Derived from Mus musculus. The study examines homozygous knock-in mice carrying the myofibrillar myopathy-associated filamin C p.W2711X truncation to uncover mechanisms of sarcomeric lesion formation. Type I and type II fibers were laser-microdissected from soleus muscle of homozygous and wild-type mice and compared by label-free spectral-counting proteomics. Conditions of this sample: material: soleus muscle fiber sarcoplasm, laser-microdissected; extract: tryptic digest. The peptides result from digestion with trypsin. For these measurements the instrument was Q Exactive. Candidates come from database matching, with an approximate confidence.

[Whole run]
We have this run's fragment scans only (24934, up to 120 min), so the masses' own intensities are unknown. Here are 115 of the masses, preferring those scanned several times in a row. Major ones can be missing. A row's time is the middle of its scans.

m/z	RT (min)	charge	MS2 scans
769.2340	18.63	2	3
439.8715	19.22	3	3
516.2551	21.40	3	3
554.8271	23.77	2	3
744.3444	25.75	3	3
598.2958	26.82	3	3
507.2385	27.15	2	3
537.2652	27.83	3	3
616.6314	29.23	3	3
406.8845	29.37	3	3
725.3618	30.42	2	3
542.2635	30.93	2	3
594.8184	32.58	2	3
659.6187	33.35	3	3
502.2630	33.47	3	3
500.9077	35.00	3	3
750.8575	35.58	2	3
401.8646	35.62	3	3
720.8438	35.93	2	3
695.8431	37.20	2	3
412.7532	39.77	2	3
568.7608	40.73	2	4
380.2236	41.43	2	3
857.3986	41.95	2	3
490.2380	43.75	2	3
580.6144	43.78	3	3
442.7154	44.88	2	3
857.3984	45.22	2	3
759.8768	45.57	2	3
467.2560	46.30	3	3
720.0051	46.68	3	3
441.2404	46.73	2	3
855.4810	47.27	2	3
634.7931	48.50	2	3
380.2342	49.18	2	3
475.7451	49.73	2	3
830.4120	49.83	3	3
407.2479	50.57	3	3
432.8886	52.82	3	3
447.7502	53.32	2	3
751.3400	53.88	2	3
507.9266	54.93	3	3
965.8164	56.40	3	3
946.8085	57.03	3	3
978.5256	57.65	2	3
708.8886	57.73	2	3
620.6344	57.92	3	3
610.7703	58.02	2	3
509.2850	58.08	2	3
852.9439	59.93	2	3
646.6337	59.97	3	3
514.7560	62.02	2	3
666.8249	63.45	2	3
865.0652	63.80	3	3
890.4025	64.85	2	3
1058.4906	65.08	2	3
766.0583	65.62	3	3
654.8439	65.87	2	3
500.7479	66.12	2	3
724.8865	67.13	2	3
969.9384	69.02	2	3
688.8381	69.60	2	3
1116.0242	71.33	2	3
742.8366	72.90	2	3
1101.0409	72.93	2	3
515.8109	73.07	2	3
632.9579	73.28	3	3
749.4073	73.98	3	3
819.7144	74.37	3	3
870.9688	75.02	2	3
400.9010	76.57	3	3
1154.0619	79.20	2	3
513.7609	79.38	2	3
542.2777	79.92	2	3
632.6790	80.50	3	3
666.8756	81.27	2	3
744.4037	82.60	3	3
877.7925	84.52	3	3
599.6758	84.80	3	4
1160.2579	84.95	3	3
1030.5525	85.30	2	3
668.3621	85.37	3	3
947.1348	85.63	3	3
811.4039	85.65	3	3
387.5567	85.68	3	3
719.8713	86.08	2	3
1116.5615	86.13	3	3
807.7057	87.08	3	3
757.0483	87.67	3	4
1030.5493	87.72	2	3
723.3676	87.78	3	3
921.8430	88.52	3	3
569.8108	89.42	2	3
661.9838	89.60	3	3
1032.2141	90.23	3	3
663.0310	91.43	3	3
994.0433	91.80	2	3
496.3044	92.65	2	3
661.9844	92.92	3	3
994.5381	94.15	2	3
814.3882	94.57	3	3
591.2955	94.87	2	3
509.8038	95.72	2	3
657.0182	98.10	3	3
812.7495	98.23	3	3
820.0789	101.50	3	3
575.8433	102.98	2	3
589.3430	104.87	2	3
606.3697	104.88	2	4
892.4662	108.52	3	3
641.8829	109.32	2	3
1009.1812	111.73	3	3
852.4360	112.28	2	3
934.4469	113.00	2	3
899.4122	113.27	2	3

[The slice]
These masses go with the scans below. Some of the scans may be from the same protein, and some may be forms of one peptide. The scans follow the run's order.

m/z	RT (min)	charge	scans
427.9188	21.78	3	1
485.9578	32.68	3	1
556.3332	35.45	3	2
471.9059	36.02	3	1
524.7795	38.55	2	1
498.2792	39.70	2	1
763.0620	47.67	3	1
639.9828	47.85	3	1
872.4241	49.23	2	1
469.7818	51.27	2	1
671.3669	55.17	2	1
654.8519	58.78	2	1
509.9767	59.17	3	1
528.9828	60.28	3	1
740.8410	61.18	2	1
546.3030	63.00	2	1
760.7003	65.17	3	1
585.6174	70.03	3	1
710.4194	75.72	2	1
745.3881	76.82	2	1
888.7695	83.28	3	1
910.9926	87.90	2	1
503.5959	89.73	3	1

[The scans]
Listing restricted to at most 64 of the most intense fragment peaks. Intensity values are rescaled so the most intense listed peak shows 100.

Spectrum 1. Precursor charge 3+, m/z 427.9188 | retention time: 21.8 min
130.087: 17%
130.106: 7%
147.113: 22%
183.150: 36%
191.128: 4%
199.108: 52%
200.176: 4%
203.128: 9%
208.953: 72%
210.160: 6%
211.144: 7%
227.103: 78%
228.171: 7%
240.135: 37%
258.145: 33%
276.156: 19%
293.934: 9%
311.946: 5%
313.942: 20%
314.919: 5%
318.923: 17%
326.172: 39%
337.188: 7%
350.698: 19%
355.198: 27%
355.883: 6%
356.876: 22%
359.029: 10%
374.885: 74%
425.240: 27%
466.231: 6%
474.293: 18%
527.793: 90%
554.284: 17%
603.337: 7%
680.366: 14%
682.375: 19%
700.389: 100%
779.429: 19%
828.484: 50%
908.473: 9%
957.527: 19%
Sequence: KVPEKPEVVEK - 99%
From: Titin (Ttn, A2ASS6)
Peak assignments:
| m/z | ion |
|---|---|
| 130.087 | y_1-NH3 |
| 147.113 | y_1 |
| 199.108 | internal PE-CO |
| 200.176 | a_2 |
| 210.160 | b_2-H2O |
| 211.144 | b_2-NH3 |
| 227.103 | internal PE |
| 228.171 | b_2 |
| 258.145 | y_2-H2O |
| 276.156 | y_2 |
| 326.172 | internal VPE |
| 337.188 | internal PEK-H2O |
| 350.698 | y_6 2+ |
| 355.198 | internal PEK |
| 425.240 | internal PEVV |
| 474.293 | y_4 |
| 527.793 | y_9 2+ |
| 554.284 | internal PEVVE |
| 603.337 | y_5 |
| 680.366 | internal PEKPEV |
| 682.375 | y_6-H2O |
| 700.389 | y_6 |
| 828.484 | y_7 |
| 957.527 | y_8 |

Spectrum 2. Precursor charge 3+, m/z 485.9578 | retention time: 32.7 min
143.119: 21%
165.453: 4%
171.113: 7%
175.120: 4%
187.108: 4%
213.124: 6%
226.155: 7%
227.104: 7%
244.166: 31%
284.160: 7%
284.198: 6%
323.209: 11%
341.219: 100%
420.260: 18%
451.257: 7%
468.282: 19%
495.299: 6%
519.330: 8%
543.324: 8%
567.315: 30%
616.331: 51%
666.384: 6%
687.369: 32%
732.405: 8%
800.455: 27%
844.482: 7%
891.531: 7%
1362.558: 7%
Sequence: KIEPPPKVPEPPK - 99%
From: Titin (Ttn, A2ASS6)
Peak assignments:
| m/z | ion |
|---|---|
| 171.113 | y_3 2+ |
| 226.155 | y_2-H2O |
| 227.104 | internal EP |
| 244.166 | y_2 |
| 284.160 | y_5 2+ |
| 323.209 | y_3-H2O |
| 341.219 | y_3 |
| 420.260 | internal PPPK |
| 451.257 | b_4-NH3 |
| 468.282 | b_4 |
| 519.330 | internal PPPKV |
| 543.324 | y_10 2+ |
| 567.315 | y_5 |
| 666.384 | y_6 |
| 891.531 | y_8 |
Apparently also in the isolation window: AVIAPSGVEK, charge 2, m/z 485.78; its peaks: b_3 284.198, y_6 616.331, y_7 687.369, y_8 800.455

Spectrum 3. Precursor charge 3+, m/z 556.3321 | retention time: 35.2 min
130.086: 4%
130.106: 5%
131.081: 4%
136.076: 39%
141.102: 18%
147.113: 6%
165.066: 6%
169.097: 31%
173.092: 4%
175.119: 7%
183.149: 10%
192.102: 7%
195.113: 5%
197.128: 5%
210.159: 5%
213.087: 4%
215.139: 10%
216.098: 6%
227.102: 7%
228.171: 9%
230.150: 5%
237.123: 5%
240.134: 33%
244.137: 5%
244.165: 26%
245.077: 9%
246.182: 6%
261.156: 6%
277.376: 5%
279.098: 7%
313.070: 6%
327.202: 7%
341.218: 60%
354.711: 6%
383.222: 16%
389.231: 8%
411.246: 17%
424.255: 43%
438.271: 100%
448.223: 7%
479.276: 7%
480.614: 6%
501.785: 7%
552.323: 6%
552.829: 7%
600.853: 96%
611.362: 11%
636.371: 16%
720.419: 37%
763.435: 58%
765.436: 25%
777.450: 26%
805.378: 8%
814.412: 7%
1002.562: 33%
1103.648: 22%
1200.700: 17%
Sequence: KVPAAPPTKPEIPPPK - 99%
From: Titin (Ttn, A2ASS6)
Peak assignments:
| m/z | ion |
|---|---|
| 130.086 | y_1-NH3 |
| 141.102 | internal PA-CO |
| 147.113 | y_1 |
| 169.097 | internal PA |
| 195.113 | internal PP |
| 197.128 | internal VP |
| 210.159 | b_2-H2O |
| 227.102 | internal PE |
| 228.171 | b_2 |
| 230.150 | internal TK |
| 240.134 | internal PAA |
| 244.165 | y_2 |
| 327.202 | internal PTK |
| 341.218 | y_3 |
| 389.231 | y_7 2+ |
| 424.255 | internal PPTK |
| 438.271 | y_4 |
| 480.614 | y_14 3+ |
| 552.323 | y_10 2+ |
| 552.829 | y_10 2+ 13C |
| 600.853 | y_11 2+ |
| 636.371 | y_12 2+ |
| 720.419 | y_14 2+ |
| 777.450 | y_7 |
| 1103.648 | y_10 |
| 1200.700 | y_11 |

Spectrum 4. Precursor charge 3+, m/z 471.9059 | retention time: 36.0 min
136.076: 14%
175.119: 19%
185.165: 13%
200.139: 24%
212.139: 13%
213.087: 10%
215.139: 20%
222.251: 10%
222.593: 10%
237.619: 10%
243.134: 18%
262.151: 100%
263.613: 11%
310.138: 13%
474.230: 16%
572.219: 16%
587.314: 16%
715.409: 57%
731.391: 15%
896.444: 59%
Sequence: LEM(ox)KPPDIPDSR - 99%
From: Titin (Ttn, A2ASS6)
Peak assignments:
| m/z | ion |
|---|---|
| 175.119 | y_1 |
| 213.087 | internal PD |
| 215.139 | a_2 |
| 237.619 | y_4 2+ |
| 243.134 | b_2 |
| 262.151 | y_2 |
| 310.138 | internal PPD |
| 474.230 | y_4 |
| 587.314 | y_5 |
| 896.444 | y_8 |

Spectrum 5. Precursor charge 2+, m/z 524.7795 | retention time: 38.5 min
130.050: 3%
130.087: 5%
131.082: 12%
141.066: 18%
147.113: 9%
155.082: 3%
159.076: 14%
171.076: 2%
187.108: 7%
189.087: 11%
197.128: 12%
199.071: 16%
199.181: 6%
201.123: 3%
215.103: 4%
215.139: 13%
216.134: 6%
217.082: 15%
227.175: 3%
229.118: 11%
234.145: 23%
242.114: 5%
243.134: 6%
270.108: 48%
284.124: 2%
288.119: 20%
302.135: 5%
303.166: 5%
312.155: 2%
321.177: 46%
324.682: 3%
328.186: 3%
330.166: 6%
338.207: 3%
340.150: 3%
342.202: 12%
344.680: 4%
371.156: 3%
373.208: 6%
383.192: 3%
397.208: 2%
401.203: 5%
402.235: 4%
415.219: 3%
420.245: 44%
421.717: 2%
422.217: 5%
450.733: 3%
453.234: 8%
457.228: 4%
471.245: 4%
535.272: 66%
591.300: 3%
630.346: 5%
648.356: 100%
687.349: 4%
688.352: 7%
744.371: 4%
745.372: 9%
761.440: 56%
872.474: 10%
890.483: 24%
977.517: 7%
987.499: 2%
Sequence: ASEIIDVSSK - 99%
From: Titin (Ttn, A2ASS6)
Peak assignments:
| m/z | ion |
|---|---|
| 130.087 | y_1-NH3 |
| 131.082 | a_2 |
| 141.066 | b_2-H2O |
| 147.113 | y_1 |
| 159.076 | b_2 |
| 187.108 | internal VS |
| 189.087 | internal SE-CO |
| 199.071 | internal SE-H2O |
| 199.181 | internal II-CO |
| 201.123 | internal ID-CO |
| 215.103 | internal DV |
| 215.139 | internal EI-CO |
| 216.134 | y_2-H2O |
| 217.082 | internal SE |
| 227.175 | internal II |
| 229.118 | internal ID |
| 234.145 | y_2 |
| 243.134 | internal EI |
| 270.108 | b_3-H2O |
| 284.124 | internal DVS-H2O |
| 288.119 | b_3 |
| 302.135 | internal DVS |
| 303.166 | y_3-H2O |
| 312.155 | internal SEI-H2O |
| 321.177 | y_3 |
| 324.682 | y_6 2+ |
| 328.186 | internal IDV |
| 330.166 | internal SEI |
| 342.202 | internal IID |
| 373.208 | a_4 |
| 383.192 | b_4-H2O |
| 401.203 | b_4 |
| 402.235 | y_4-H2O |
| 415.219 | internal IDVS |
| 420.245 | y_4 |
| 471.245 | internal EIID |
| 535.272 | y_5 |
| 630.346 | y_6-H2O |
| 648.356 | y_6 |
| 761.440 | y_7 |
| 872.474 | y_8-H2O |
| 890.483 | y_8 |
| 977.517 | y_9 |

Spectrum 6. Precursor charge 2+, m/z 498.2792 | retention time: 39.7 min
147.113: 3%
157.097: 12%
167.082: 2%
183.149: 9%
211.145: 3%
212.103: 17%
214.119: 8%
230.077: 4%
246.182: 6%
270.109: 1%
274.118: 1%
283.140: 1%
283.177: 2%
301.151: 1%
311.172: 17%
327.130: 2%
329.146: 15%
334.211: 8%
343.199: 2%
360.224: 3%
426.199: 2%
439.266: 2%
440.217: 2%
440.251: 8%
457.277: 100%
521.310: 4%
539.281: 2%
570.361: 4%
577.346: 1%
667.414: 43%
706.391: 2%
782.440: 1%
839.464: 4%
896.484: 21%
Sequence: VGGDPIPNVK - 99%
From: Titin (Ttn, A2ASS6)
Peak assignments:
| m/z | ion |
|---|---|
| 147.113 | y_1 |
| 157.097 | b_2 |
| 183.149 | internal PI-CO |
| 211.145 | internal PI |
| 212.103 | internal PN |
| 214.119 | b_3 |
| 230.077 | internal GGD |
| 246.182 | y_2 |
| 270.109 | internal GDP |
| 301.151 | a_4 |
| 311.172 | internal PNV |
| 327.130 | internal GGDP |
| 329.146 | b_4 |
| 334.211 | y_6 2+ |
| 343.199 | y_3-NH3 |
| 360.224 | y_3 |
| 426.199 | b_5 |
| 439.266 | y_4-H2O |
| 440.251 | y_4-NH3 |
| 457.277 | y_4 |
| 521.310 | internal PIPNV |
| 539.281 | b_6 |
| 570.361 | y_5 |
| 667.414 | y_6 |
| 782.440 | y_7 |
| 839.464 | y_8 |
| 896.484 | y_9 |

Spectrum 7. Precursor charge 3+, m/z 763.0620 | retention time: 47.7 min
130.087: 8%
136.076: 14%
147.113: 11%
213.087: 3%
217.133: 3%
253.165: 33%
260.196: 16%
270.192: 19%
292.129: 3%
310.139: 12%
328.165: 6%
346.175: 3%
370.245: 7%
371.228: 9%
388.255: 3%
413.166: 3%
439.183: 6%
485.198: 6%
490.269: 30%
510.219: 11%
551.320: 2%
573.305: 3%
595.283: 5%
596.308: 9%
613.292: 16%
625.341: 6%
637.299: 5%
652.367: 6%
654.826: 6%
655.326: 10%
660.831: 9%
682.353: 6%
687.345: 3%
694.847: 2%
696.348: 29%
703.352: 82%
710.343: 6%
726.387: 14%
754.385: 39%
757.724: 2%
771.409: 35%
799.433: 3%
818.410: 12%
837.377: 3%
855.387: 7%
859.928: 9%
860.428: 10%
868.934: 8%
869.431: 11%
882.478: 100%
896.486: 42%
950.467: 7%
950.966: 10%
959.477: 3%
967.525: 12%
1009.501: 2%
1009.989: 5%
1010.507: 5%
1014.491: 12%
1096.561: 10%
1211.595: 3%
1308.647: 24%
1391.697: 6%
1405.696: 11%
Sequence: LRPGSGGEKPPDEAPFTYQLK - 99%
From: Titin (Ttn, A2ASS6)
Peak assignments:
| m/z | ion |
|---|---|
| 130.087 | y_1-NH3 |
| 136.076 | imm(Y) |
| 147.113 | y_1 |
| 213.087 | internal PD |
| 253.165 | b_2-NH3 |
| 260.196 | y_2 |
| 270.192 | b_2 |
| 292.129 | internal YQ |
| 310.139 | internal PPD |
| 328.165 | internal PFT-H2O |
| 346.175 | internal PFT |
| 370.245 | y_3-H2O |
| 371.228 | y_3-NH3 |
| 388.255 | y_3 |
| 413.166 | internal PDEA |
| 439.183 | internal PPDE |
| 485.198 | internal PGSGGE |
| 490.269 | b_10 2+ |
| 510.219 | internal PPDEA |
| 551.320 | y_4 |
| 596.308 | b_12 2+ |
| 625.341 | b_7 |
| 637.299 | internal PFTYQ |
| 652.367 | y_5 |
| 654.826 | y_11 2+ |
| 660.831 | b_13 2+ |
| 687.345 | b_14-H2O 2+ |
| 696.348 | b_14 2+ |
| 703.352 | y_12 2+ |
| 726.387 | a_8 |
| 754.385 | b_8 |
| 799.433 | y_6 |
| 818.410 | b_16 2+ |
| 859.928 | b_17-H2O 2+ |
| 860.428 | y_15 2+ |
| 868.934 | b_17 2+ |
| 869.431 | b_17 2+ 13C |
| 882.478 | b_9 |
| 896.486 | y_7 |
| 950.467 | b_18 2+ |
| 950.966 | b_18 2+ 13C |
| 967.525 | y_8 |
| 1009.501 | y_19 2+ |
| 1014.491 | b_19 2+ |
| 1096.561 | y_9 |
| 1211.595 | y_10 |
| 1308.647 | y_11 |
| 1391.697 | b_14 |
| 1405.696 | y_12 |

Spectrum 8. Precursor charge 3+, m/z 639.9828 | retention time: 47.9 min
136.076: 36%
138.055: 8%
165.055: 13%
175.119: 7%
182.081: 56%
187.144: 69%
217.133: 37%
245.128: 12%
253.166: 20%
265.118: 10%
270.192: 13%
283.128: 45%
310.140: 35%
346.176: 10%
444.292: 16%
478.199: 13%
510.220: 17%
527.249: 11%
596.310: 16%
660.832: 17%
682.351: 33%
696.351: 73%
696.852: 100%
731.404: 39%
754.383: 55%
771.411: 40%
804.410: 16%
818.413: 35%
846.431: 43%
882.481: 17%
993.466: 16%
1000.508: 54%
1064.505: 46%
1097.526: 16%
Against scan 7, this peptide measures about 369.24 Da lighter. Recurring here: that scan's b_2, b_8, b_9, b_12 2+, b_13 2+, b_14 2+ and b_16 2+. Shifted by that mass: scan 7's y_4 to 182.081 (y_1 here), y_5 to 283.128 (y_2 here), y_7 to 527.249 (y_4 here).
Sequence: LRPGSGGEKPPDEAPFTY - 90%
From: Titin (Ttn, A2ASS6)
Peak assignments:
| m/z | ion |
|---|---|
| 136.076 | imm(Y) |
| 175.119 | b_3-H2O 2+ |
| 182.081 | y_1 |
| 253.166 | b_2-NH3 |
| 265.118 | y_2-H2O |
| 270.192 | b_2 |
| 283.128 | y_2 |
| 310.140 | internal PPD |
| 346.176 | internal PFT |
| 510.220 | internal PPDEA |
| 527.249 | y_4 |
| 596.310 | b_12 2+ |
| 660.832 | b_13 2+ |
| 696.351 | b_14 2+ |
| 696.852 | b_14 2+ 13C |
| 754.383 | b_8 |
| 818.413 | b_16 2+ |
| 882.481 | b_9 |

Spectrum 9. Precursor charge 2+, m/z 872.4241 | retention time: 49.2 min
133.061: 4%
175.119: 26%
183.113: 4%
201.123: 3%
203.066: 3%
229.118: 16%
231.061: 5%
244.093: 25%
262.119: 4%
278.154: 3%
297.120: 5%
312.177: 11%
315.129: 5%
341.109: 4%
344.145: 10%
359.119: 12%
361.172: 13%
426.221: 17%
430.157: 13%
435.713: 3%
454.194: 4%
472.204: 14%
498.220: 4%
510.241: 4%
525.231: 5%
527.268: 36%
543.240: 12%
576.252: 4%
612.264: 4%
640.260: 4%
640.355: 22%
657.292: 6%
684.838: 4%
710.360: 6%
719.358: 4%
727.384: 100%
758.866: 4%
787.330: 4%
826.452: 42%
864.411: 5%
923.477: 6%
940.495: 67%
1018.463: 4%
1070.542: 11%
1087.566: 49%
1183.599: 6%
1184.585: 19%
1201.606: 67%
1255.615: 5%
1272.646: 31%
Sequence: LDDQANFNVSLTNHR - 99%
From: Titin (Ttn, A2ASS6)
Peak assignments:
| m/z | ion |
|---|---|
| 175.119 | y_1 |
| 201.123 | a_2 |
| 203.066 | internal DD-CO |
| 229.118 | b_2 |
| 231.061 | internal DD |
| 244.093 | internal DQ |
| 262.119 | internal NF |
| 312.177 | y_2 |
| 315.129 | internal DQA |
| 344.145 | b_3 |
| 359.119 | internal DDQ |
| 426.221 | y_3 |
| 430.157 | internal DDQA |
| 454.194 | b_4-H2O |
| 472.204 | b_4 |
| 510.241 | y_4-NH3 |
| 525.231 | b_5-H2O |
| 527.268 | y_4 |
| 543.240 | b_5 |
| 640.260 | b_6-NH3 |
| 640.355 | y_5 |
| 710.360 | y_6-NH3 |
| 727.384 | y_6 |
| 787.330 | b_7-NH3 |
| 826.452 | y_7 |
| 923.477 | y_8-NH3 |
| 940.495 | y_8 |
| 1070.542 | y_9-NH3 |
| 1087.566 | y_9 |
| 1183.599 | y_10-H2O |
| 1184.585 | y_10-NH3 |
| 1201.606 | y_10 |
| 1255.615 | y_11-NH3 |
| 1272.646 | y_11 |

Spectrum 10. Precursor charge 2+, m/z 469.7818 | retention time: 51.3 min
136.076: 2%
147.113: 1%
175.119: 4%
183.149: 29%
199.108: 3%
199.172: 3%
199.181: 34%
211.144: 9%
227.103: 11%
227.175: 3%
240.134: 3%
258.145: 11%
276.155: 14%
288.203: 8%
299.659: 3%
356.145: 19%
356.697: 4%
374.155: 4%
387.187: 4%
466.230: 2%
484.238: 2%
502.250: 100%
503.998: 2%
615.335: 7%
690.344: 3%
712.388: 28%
Sequence: LLPLPEEK - 99%
From: Titin (Ttn, A2ASS6)
Peak assignments:
| m/z | ion |
|---|---|
| 147.113 | y_1 |
| 183.149 | internal LP-CO |
| 199.108 | internal PE-CO |
| 199.181 | a_2 |
| 211.144 | internal LP |
| 227.103 | internal PE |
| 227.175 | b_2 |
| 258.145 | y_2-H2O |
| 276.155 | y_2 |
| 299.659 | y_5-NH3 2+ |
| 356.145 | internal PEE |
| 356.697 | y_6 2+ |
| 387.187 | y_3-H2O |
| 484.238 | y_4-H2O |
| 502.250 | y_4 |
| 615.335 | y_5 |
| 712.388 | y_6 |

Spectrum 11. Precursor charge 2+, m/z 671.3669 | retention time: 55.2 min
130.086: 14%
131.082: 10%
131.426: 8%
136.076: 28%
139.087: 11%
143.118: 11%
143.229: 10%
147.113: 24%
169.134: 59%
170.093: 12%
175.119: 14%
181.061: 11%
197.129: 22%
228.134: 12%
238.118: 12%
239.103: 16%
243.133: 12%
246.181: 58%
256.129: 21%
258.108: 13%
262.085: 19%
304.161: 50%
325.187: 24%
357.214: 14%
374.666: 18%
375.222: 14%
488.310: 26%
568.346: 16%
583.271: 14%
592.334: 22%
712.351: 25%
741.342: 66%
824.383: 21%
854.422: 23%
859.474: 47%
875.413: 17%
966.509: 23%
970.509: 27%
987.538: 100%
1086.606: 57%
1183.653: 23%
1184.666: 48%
Sequence: (cam)-TPVQEEIIEVK - 85%
From: Titin (Ttn, A2ASS6)
Peak assignments:
| m/z | ion |
|---|---|
| 130.086 | y_1-NH3 |
| 131.082 | a_1 |
| 147.113 | y_1 |
| 169.134 | internal PV-CO |
| 197.129 | internal PV |
| 228.134 | a_2 |
| 238.118 | b_2-H2O |
| 243.133 | internal EI |
| 246.181 | y_2 |
| 256.129 | b_2 |
| 258.108 | internal QE |
| 325.187 | internal PVQ |
| 357.214 | y_3-H2O |
| 375.222 | y_3 |
| 488.310 | y_4 |
| 583.271 | internal PVQEE |
| 592.334 | y_10 2+ |
| 741.342 | b_6 |
| 854.422 | b_7 |
| 859.474 | y_7 |
| 970.509 | y_8-NH3 |
| 987.538 | y_8 |
| 1086.606 | y_9 |
| 1183.653 | y_10 |

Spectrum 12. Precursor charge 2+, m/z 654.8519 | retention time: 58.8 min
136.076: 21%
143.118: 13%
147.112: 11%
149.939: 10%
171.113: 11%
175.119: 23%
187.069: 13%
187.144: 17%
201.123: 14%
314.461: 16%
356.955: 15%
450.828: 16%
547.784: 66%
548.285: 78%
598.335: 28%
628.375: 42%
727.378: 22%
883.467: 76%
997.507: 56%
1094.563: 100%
Sequence: LTPNK(fo)EYIFR - 90%
From: Titin (Ttn, A2ASS6)
Peak assignments:
| m/z | ion |
|---|---|
| 136.076 | imm(Y) |
| 175.119 | y_1 |
| 187.144 | a_2 |
| 547.784 | y_8 2+ |
| 548.285 | y_8 2+ 13C |
| 598.335 | y_4 |
| 727.378 | y_5 |
| 883.467 | y_6 |
| 997.507 | y_7 |
| 1094.563 | y_8 |

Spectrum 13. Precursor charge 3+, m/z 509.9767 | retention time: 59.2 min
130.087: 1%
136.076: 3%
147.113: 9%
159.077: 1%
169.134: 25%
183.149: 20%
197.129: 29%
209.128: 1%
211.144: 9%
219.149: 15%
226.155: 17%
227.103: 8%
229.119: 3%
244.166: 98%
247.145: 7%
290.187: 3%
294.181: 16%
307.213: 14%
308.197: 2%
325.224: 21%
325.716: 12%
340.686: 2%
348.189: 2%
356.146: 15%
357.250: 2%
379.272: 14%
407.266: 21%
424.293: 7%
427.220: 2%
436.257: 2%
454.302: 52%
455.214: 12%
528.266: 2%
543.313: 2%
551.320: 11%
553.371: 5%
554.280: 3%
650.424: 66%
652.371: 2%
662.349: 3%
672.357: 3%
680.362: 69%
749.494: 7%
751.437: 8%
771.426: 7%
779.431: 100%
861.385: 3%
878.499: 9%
Sequence: KPVPEEVVPVPIPK - 99%
From: Titin (Ttn, A2ASS6)
Peak assignments:
| m/z | ion |
|---|---|
| 130.087 | y_1-NH3 |
| 147.113 | y_1 |
| 169.134 | internal PV-CO |
| 183.149 | internal PI-CO |
| 197.129 | internal PV |
| 209.128 | b_2-NH3 |
| 211.144 | internal PI |
| 226.155 | b_2 |
| 227.103 | internal PE |
| 229.119 | internal EV |
| 244.166 | y_2 |
| 294.181 | internal PVP |
| 307.213 | b_3-H2O |
| 308.197 | b_3-NH3 |
| 325.224 | b_3 |
| 325.716 | y_6 2+ |
| 340.686 | b_6 2+ |
| 356.146 | internal PEE |
| 357.250 | y_3 |
| 407.266 | internal PVPI |
| 454.302 | y_4 |
| 455.214 | internal VPEE |
| 551.320 | b_5 |
| 553.371 | y_5 |
| 554.280 | internal PEEVV |
| 650.424 | y_6 |
| 652.371 | a_6 |
| 662.349 | b_6-H2O |
| 680.362 | b_6 |
| 749.494 | y_7 |
| 751.437 | a_7 |
| 779.431 | b_7 |
| 878.499 | b_8 |

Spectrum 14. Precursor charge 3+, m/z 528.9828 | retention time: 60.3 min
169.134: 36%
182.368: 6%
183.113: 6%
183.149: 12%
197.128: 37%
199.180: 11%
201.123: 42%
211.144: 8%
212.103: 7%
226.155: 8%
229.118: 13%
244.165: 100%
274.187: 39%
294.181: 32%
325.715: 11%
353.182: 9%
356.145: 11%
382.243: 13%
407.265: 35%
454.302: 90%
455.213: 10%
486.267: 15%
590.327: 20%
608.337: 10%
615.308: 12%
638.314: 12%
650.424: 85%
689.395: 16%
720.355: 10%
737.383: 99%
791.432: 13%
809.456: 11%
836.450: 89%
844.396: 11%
Relative to scan 13, the neutral mass is about 57.02 Da heavier. The peaks in common include that scan's y_2, y_4, y_6 and y_6 2+. Shifted by that mass: that scan's b_3 to 382.243, b_5 to 608.337, b_6 to 737.383, b_7 to 836.450.
Sequence: (cam)-KPVPEEVVPVPIPK - 70%
From: Titin (Ttn, A2ASS6), if the peptide is right
Peak assignments:
| m/z | ion |
|---|---|
| 169.134 | internal PV-CO |
| 183.113 | b_3-NH3 2+ |
| 183.149 | internal PI-CO |
| 197.128 | internal PV |
| 201.123 | internal EV-CO |
| 211.144 | internal PI |
| 226.155 | y_2-H2O |
| 229.118 | internal EV |
| 244.165 | y_2 |
| 294.181 | internal PVP |
| 325.715 | y_6 2+ |
| 356.145 | internal PEE |
| 382.243 | b_3 |
| 407.265 | internal PVPI |
| 454.302 | y_4 |
| 455.213 | internal VPEE |
| 590.327 | b_5-H2O |
| 608.337 | b_5 |
| 650.424 | y_6 |
| 720.355 | b_6-NH3 |
| 737.383 | b_6 |
| 836.450 | b_7 |

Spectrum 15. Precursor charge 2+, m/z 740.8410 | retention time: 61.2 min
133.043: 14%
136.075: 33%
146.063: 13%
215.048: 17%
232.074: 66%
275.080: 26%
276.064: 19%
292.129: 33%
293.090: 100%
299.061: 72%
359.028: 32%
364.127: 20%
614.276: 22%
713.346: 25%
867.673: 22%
Sequence: LDQAGEVLYQAC(cam)N - 90%
From: Titin (Ttn, A2ASS6)
Peak assignments:
| m/z | ion |
|---|---|
| 133.043 | imm(C(cam)) |
| 136.075 | imm(Y) |
| 232.074 | internal AC(cam) |
| 275.080 | y_2-H2O |
| 276.064 | y_2-NH3 |
| 292.129 | internal YQ |
| 293.090 | y_2 |
| 364.127 | y_3 |
| 614.276 | b_6 |
| 713.346 | b_7 |

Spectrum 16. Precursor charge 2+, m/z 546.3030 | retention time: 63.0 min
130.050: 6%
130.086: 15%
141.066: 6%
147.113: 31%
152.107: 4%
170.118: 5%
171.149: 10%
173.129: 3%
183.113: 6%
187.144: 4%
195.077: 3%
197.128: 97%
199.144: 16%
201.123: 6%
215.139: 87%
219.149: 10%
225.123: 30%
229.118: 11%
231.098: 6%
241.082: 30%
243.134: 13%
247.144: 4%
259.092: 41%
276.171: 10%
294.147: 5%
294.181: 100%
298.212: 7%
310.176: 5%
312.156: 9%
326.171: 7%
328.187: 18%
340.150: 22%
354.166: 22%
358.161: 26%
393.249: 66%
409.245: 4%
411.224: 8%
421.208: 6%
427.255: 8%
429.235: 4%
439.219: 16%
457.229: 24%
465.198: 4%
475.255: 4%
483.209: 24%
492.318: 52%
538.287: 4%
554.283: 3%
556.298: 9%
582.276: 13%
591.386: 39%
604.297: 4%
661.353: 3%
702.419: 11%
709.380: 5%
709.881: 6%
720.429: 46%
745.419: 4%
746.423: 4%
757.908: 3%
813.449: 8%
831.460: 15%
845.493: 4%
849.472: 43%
Sequence: ELEEVVVFK - 99%
From: Titin (Ttn, A2ASS6)
Peak assignments:
| m/z | ion |
|---|---|
| 130.086 | y_1-NH3 |
| 147.113 | y_1 |
| 171.149 | internal VV-CO |
| 199.144 | internal VV |
| 201.123 | internal EV-CO |
| 215.139 | a_2 |
| 219.149 | internal VF-CO |
| 225.123 | b_2-H2O |
| 229.118 | internal EV |
| 231.098 | internal EE-CO |
| 241.082 | internal EE-H2O |
| 243.134 | b_2 |
| 247.144 | internal VF |
| 259.092 | internal EE |
| 276.171 | y_2-H2O |
| 294.181 | y_2 |
| 298.212 | internal VVV |
| 310.176 | internal EVV-H2O |
| 328.187 | internal EVV |
| 340.150 | internal EEV-H2O |
| 354.166 | b_3-H2O |
| 358.161 | internal EEV |
| 393.249 | y_3 |
| 427.255 | internal EVVV |
| 457.229 | internal EEVV |
| 483.209 | b_4-H2O |
| 492.318 | y_4 |
| 582.276 | b_5-H2O |
| 591.386 | y_5 |
| 702.419 | y_6-H2O |
| 720.429 | y_6 |
| 831.460 | y_7-H2O |
| 849.472 | y_7 |

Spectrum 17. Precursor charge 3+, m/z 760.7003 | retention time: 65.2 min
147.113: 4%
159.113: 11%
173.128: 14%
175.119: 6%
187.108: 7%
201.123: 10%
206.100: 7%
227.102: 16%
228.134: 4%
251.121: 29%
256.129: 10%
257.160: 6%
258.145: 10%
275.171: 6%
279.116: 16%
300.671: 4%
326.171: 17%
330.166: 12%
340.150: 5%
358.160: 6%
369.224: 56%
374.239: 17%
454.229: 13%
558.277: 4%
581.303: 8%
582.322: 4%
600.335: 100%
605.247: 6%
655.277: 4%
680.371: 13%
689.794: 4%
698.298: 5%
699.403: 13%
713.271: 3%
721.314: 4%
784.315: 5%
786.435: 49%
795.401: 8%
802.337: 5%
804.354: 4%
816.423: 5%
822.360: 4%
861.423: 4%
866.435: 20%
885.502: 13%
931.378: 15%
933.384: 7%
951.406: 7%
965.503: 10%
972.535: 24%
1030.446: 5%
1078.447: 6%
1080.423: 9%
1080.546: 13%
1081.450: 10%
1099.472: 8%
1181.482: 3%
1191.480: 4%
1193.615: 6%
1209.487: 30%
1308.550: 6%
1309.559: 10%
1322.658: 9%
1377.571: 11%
Sequence: MFFASHTEEEVSVSVPEVQK - 99%
From: Titin (Ttn, A2ASS6)
Peak assignments:
| m/z | ion |
|---|---|
| 147.113 | y_1 |
| 159.113 | internal VS-CO |
| 187.108 | internal VS |
| 227.102 | internal PE |
| 228.134 | internal VQ |
| 251.121 | a_2 |
| 257.160 | y_2-H2O |
| 258.145 | y_2-NH3 |
| 275.171 | y_2 |
| 279.116 | b_2 |
| 300.671 | y_5 2+ |
| 326.171 | internal VPE |
| 340.150 | internal EEV-H2O |
| 358.160 | internal EEV |
| 374.239 | y_3 |
| 454.229 | internal PEVQ |
| 582.322 | y_5-H2O |
| 600.335 | y_5 |
| 605.247 | b_10 2+ |
| 698.298 | b_12 2+ |
| 699.403 | y_6 |
| 721.314 | b_6 |
| 786.435 | y_7 |
| 804.354 | b_7-H2O |
| 822.360 | b_7 |
| 885.502 | y_8 |
| 933.384 | b_8-H2O |
| 951.406 | b_8 |
| 972.535 | y_9 |
| 1191.480 | b_10-H2O |
| 1209.487 | b_10 |
| 1308.550 | b_11 |
| 1377.571 | b_12-H2O |

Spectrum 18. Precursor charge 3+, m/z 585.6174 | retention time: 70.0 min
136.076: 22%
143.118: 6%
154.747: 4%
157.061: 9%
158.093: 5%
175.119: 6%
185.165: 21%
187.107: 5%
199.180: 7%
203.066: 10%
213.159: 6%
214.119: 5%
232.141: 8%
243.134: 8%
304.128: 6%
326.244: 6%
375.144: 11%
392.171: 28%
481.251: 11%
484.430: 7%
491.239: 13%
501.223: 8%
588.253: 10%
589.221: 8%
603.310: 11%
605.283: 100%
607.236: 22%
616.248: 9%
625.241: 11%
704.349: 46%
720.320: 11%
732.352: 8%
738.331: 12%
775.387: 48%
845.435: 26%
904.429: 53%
Sequence: SDTGTYIIEAVNVC(cam)GR - 99%
From: Titin (Ttn, A2ASS6)
Peak assignments:
| m/z | ion |
|---|---|
| 136.076 | imm(Y) |
| 158.093 | y_1-NH3 |
| 175.119 | y_1 |
| 203.066 | b_2 |
| 214.119 | internal VN |
| 232.141 | y_2 |
| 243.134 | internal IE |
| 375.144 | y_3-NH3 |
| 392.171 | y_3 |
| 491.239 | y_4 |
| 588.253 | y_5-NH3 |
| 605.283 | y_5 |
| 607.236 | b_6-H2O |
| 625.241 | b_6 |
| 704.349 | y_6 |
| 720.320 | b_7-H2O |
| 738.331 | b_7 |
| 775.387 | y_7 |
| 904.429 | y_8 |

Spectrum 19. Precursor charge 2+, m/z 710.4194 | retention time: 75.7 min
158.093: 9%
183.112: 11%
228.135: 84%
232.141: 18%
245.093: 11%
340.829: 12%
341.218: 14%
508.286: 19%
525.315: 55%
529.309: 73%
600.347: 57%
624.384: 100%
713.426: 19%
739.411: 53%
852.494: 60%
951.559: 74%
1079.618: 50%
Sequence: INLQVIDVPGPVR - 99%
From: Titin (Ttn, A2ASS6)
Peak assignments:
| m/z | ion |
|---|---|
| 158.093 | y_1-NH3 |
| 228.135 | b_2 |
| 341.218 | b_3 |
| 508.286 | y_5-NH3 |
| 525.315 | y_5 |
| 624.384 | y_6 |
| 739.411 | y_7 |
| 852.494 | y_8 |
| 951.559 | y_9 |
| 1079.618 | y_10 |

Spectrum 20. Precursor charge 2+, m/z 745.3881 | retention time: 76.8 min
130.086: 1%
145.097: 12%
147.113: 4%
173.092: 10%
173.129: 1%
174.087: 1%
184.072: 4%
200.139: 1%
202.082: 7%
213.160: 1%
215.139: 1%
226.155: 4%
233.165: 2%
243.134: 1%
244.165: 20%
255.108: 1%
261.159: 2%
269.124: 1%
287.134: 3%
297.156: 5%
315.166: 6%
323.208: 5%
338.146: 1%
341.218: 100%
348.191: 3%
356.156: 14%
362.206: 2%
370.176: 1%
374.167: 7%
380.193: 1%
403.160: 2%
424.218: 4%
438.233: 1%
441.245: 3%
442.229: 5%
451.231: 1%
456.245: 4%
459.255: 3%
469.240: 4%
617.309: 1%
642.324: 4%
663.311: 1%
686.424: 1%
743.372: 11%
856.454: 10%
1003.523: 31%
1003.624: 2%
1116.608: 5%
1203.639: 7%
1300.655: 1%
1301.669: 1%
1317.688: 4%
Sequence: TANSIFLTWDPPK - 99%
From: Titin (Ttn, A2ASS6)
Peak assignments:
| m/z | ion |
|---|---|
| 130.086 | y_1-NH3 |
| 145.097 | a_2 |
| 147.113 | y_1 |
| 173.092 | b_2 |
| 174.087 | internal NS-CO |
| 184.072 | internal NS-H2O |
| 202.082 | internal NS |
| 215.139 | internal LT |
| 226.155 | y_2-H2O |
| 233.165 | internal IF-CO |
| 244.165 | y_2 |
| 261.159 | internal IF |
| 269.124 | b_3-H2O |
| 287.134 | b_3 |
| 297.156 | internal NSI-H2O |
| 315.166 | internal NSI |
| 323.208 | y_3-H2O |
| 341.218 | y_3 |
| 348.191 | internal SIF |
| 356.156 | b_4-H2O |
| 362.206 | internal FLT |
| 374.167 | b_4 |
| 403.160 | internal TWD |
| 438.233 | y_4-H2O |
| 456.245 | y_4 |
| 469.240 | b_5-H2O |
| 642.324 | y_5 |
| 743.372 | y_6 |
| 856.454 | y_7 |
| 1003.523 | y_8 |
| 1116.608 | y_9 |
| 1203.639 | y_10 |
| 1300.655 | y_11-NH3 |
| 1301.669 | y_11-NH3 13C |
| 1317.688 | y_11 |

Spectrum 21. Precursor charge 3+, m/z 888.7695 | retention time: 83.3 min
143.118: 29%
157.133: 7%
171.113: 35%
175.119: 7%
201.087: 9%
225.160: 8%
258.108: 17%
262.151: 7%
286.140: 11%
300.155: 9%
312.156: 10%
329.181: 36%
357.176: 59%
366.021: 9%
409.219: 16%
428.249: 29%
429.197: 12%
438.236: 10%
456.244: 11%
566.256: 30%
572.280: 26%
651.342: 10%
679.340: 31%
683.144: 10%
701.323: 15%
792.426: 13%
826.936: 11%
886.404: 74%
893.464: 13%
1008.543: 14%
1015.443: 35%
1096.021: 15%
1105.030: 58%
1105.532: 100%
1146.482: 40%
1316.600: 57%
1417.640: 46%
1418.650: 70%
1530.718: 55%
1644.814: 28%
Sequence: VAEGVPTTEHLLTGLMEGQEYSFR - 99%
From: Titin (Ttn, A2ASS6)
Peak assignments:
| m/z | ion |
|---|---|
| 143.118 | a_2 |
| 171.113 | b_2 |
| 175.119 | y_1 |
| 201.087 | internal AE |
| 258.108 | internal QE |
| 286.140 | internal EGV |
| 300.155 | b_3 |
| 329.181 | a_4 |
| 357.176 | b_4 |
| 409.219 | y_3 |
| 428.249 | a_5 |
| 429.197 | internal PTTE |
| 438.236 | b_5-H2O |
| 456.244 | b_5 |
| 566.256 | internal PTTEH |
| 572.280 | y_4 |
| 679.340 | internal PTTEHL |
| 701.323 | y_5 |
| 886.404 | y_7 |
| 1015.443 | y_8 |
| 1096.021 | y_19-H2O 2+ |
| 1105.030 | y_19 2+ |
| 1105.532 | y_19 2+ 13C |
| 1146.482 | y_9 |
| 1316.600 | y_11 |
| 1417.640 | y_12 |
| 1418.650 | y_12 13C |
| 1530.718 | y_13 |

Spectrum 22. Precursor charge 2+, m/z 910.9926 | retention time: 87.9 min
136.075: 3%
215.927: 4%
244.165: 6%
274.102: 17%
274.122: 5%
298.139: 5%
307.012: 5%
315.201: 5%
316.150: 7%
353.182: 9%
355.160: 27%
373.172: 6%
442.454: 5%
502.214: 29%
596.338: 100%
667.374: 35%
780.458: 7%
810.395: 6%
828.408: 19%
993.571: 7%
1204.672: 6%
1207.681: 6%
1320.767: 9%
Sequence: (fo)-SISGEINVNVIAPPSAPK - 85%
From: Titin (Ttn, A2ASS6)
Peak assignments:
| m/z | ion |
|---|---|
| 244.165 | y_2 |
| 274.102 | internal SGE |
| 298.139 | b_3-H2O |
| 315.201 | y_3 |
| 316.150 | b_3 |
| 353.182 | internal APPS |
| 355.160 | b_4-H2O |
| 373.172 | b_4 |
| 502.214 | b_5 |
| 596.338 | y_6 |
| 667.374 | y_7 |
| 780.458 | y_8 |
| 810.395 | b_8-H2O |
| 828.408 | b_8 |
| 993.571 | y_10 |

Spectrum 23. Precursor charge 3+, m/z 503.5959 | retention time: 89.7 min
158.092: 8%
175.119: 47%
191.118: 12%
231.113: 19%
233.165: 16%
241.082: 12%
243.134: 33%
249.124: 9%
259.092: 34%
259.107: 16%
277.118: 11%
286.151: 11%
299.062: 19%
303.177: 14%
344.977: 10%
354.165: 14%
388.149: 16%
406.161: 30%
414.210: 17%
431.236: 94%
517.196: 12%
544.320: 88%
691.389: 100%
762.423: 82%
Sequence: EFEELVAFIQQR - 99%
From: Titin (Ttn, A2ASS6)
Peak assignments:
| m/z | ion |
|---|---|
| 158.092 | y_1-NH3 |
| 175.119 | y_1 |
| 241.082 | internal EE-H2O |
| 243.134 | internal EL |
| 249.124 | a_2 |
| 259.092 | internal EE |
| 259.107 | b_2-H2O |
| 277.118 | b_2 |
| 286.151 | y_2-NH3 |
| 303.177 | y_2 |
| 388.149 | b_3-H2O |
| 406.161 | b_3 |
| 414.210 | y_3-NH3 |
| 431.236 | y_3 |
| 517.196 | b_4-H2O |
| 544.320 | y_4 |
| 691.389 | y_5 |
| 762.423 | y_6 |

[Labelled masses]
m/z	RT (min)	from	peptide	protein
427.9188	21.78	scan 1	KVPEKPEVVEK	Ttn
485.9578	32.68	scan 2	KIEPPPKVPEPPK	Ttn
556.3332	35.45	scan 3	KVPAAPPTKPEIPPPK	Ttn
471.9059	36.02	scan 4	LEM(ox)KPPDIPDSR	Ttn
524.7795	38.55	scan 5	ASEIIDVSSK	Ttn
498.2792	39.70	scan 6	VGGDPIPNVK	Ttn
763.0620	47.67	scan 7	LRPGSGGEKPPDEAPFTYQLK	Ttn
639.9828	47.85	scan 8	LRPGSGGEKPPDEAPFTY	Ttn
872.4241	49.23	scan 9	LDDQANFNVSLTNHR	Ttn
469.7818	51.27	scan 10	LLPLPEEK	Ttn
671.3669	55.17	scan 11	(cam)-TPVQEEIIEVK	Ttn
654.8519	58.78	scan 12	LTPNK(fo)EYIFR	Ttn
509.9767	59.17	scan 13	KPVPEEVVPVPIPK	Ttn
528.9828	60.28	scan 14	(cam)-KPVPEEVVPVPIPK (uncertain)	Ttn, if the peptide is right
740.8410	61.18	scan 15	LDQAGEVLYQAC(cam)N	Ttn
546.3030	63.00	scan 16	ELEEVVVFK	Ttn
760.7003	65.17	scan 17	MFFASHTEEEVSVSVPEVQK	Ttn
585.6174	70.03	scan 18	SDTGTYIIEAVNVC(cam)GR	Ttn
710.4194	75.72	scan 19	INLQVIDVPGPVR	Ttn
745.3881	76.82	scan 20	TANSIFLTWDPPK	Ttn
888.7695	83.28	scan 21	VAEGVPTTEHLLTGLMEGQEYSFR	Ttn
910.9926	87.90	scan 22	(fo)-SISGEINVNVIAPPSAPK	Ttn
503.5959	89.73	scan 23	EFEELVAFIQQR	Ttn

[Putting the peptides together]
- Scans 1, 2, 3, 4, 5, 6, 7, 8, 9, 10, 11, 12, 13, 15, 16, 17, 18, 19, 20, 21, 22 and 23: 22 peptides of Titin (Ttn, A2ASS6). These scans cover residues 9365-9374, 9526-9537, 9818-9829, 9856-9863, 9912-9921, 10107-10117, 10133-10152, 10167-10193, 10777-10785, 11884-11899, 12698-12708, 12880-12900, 13249-13261, 14492-14506, 14871-14883, 15264-15281, 15389-15401, 15545-15560, 15636-15645 and 15822-15845 of its 35213 residues. Scan 14 may belong here too.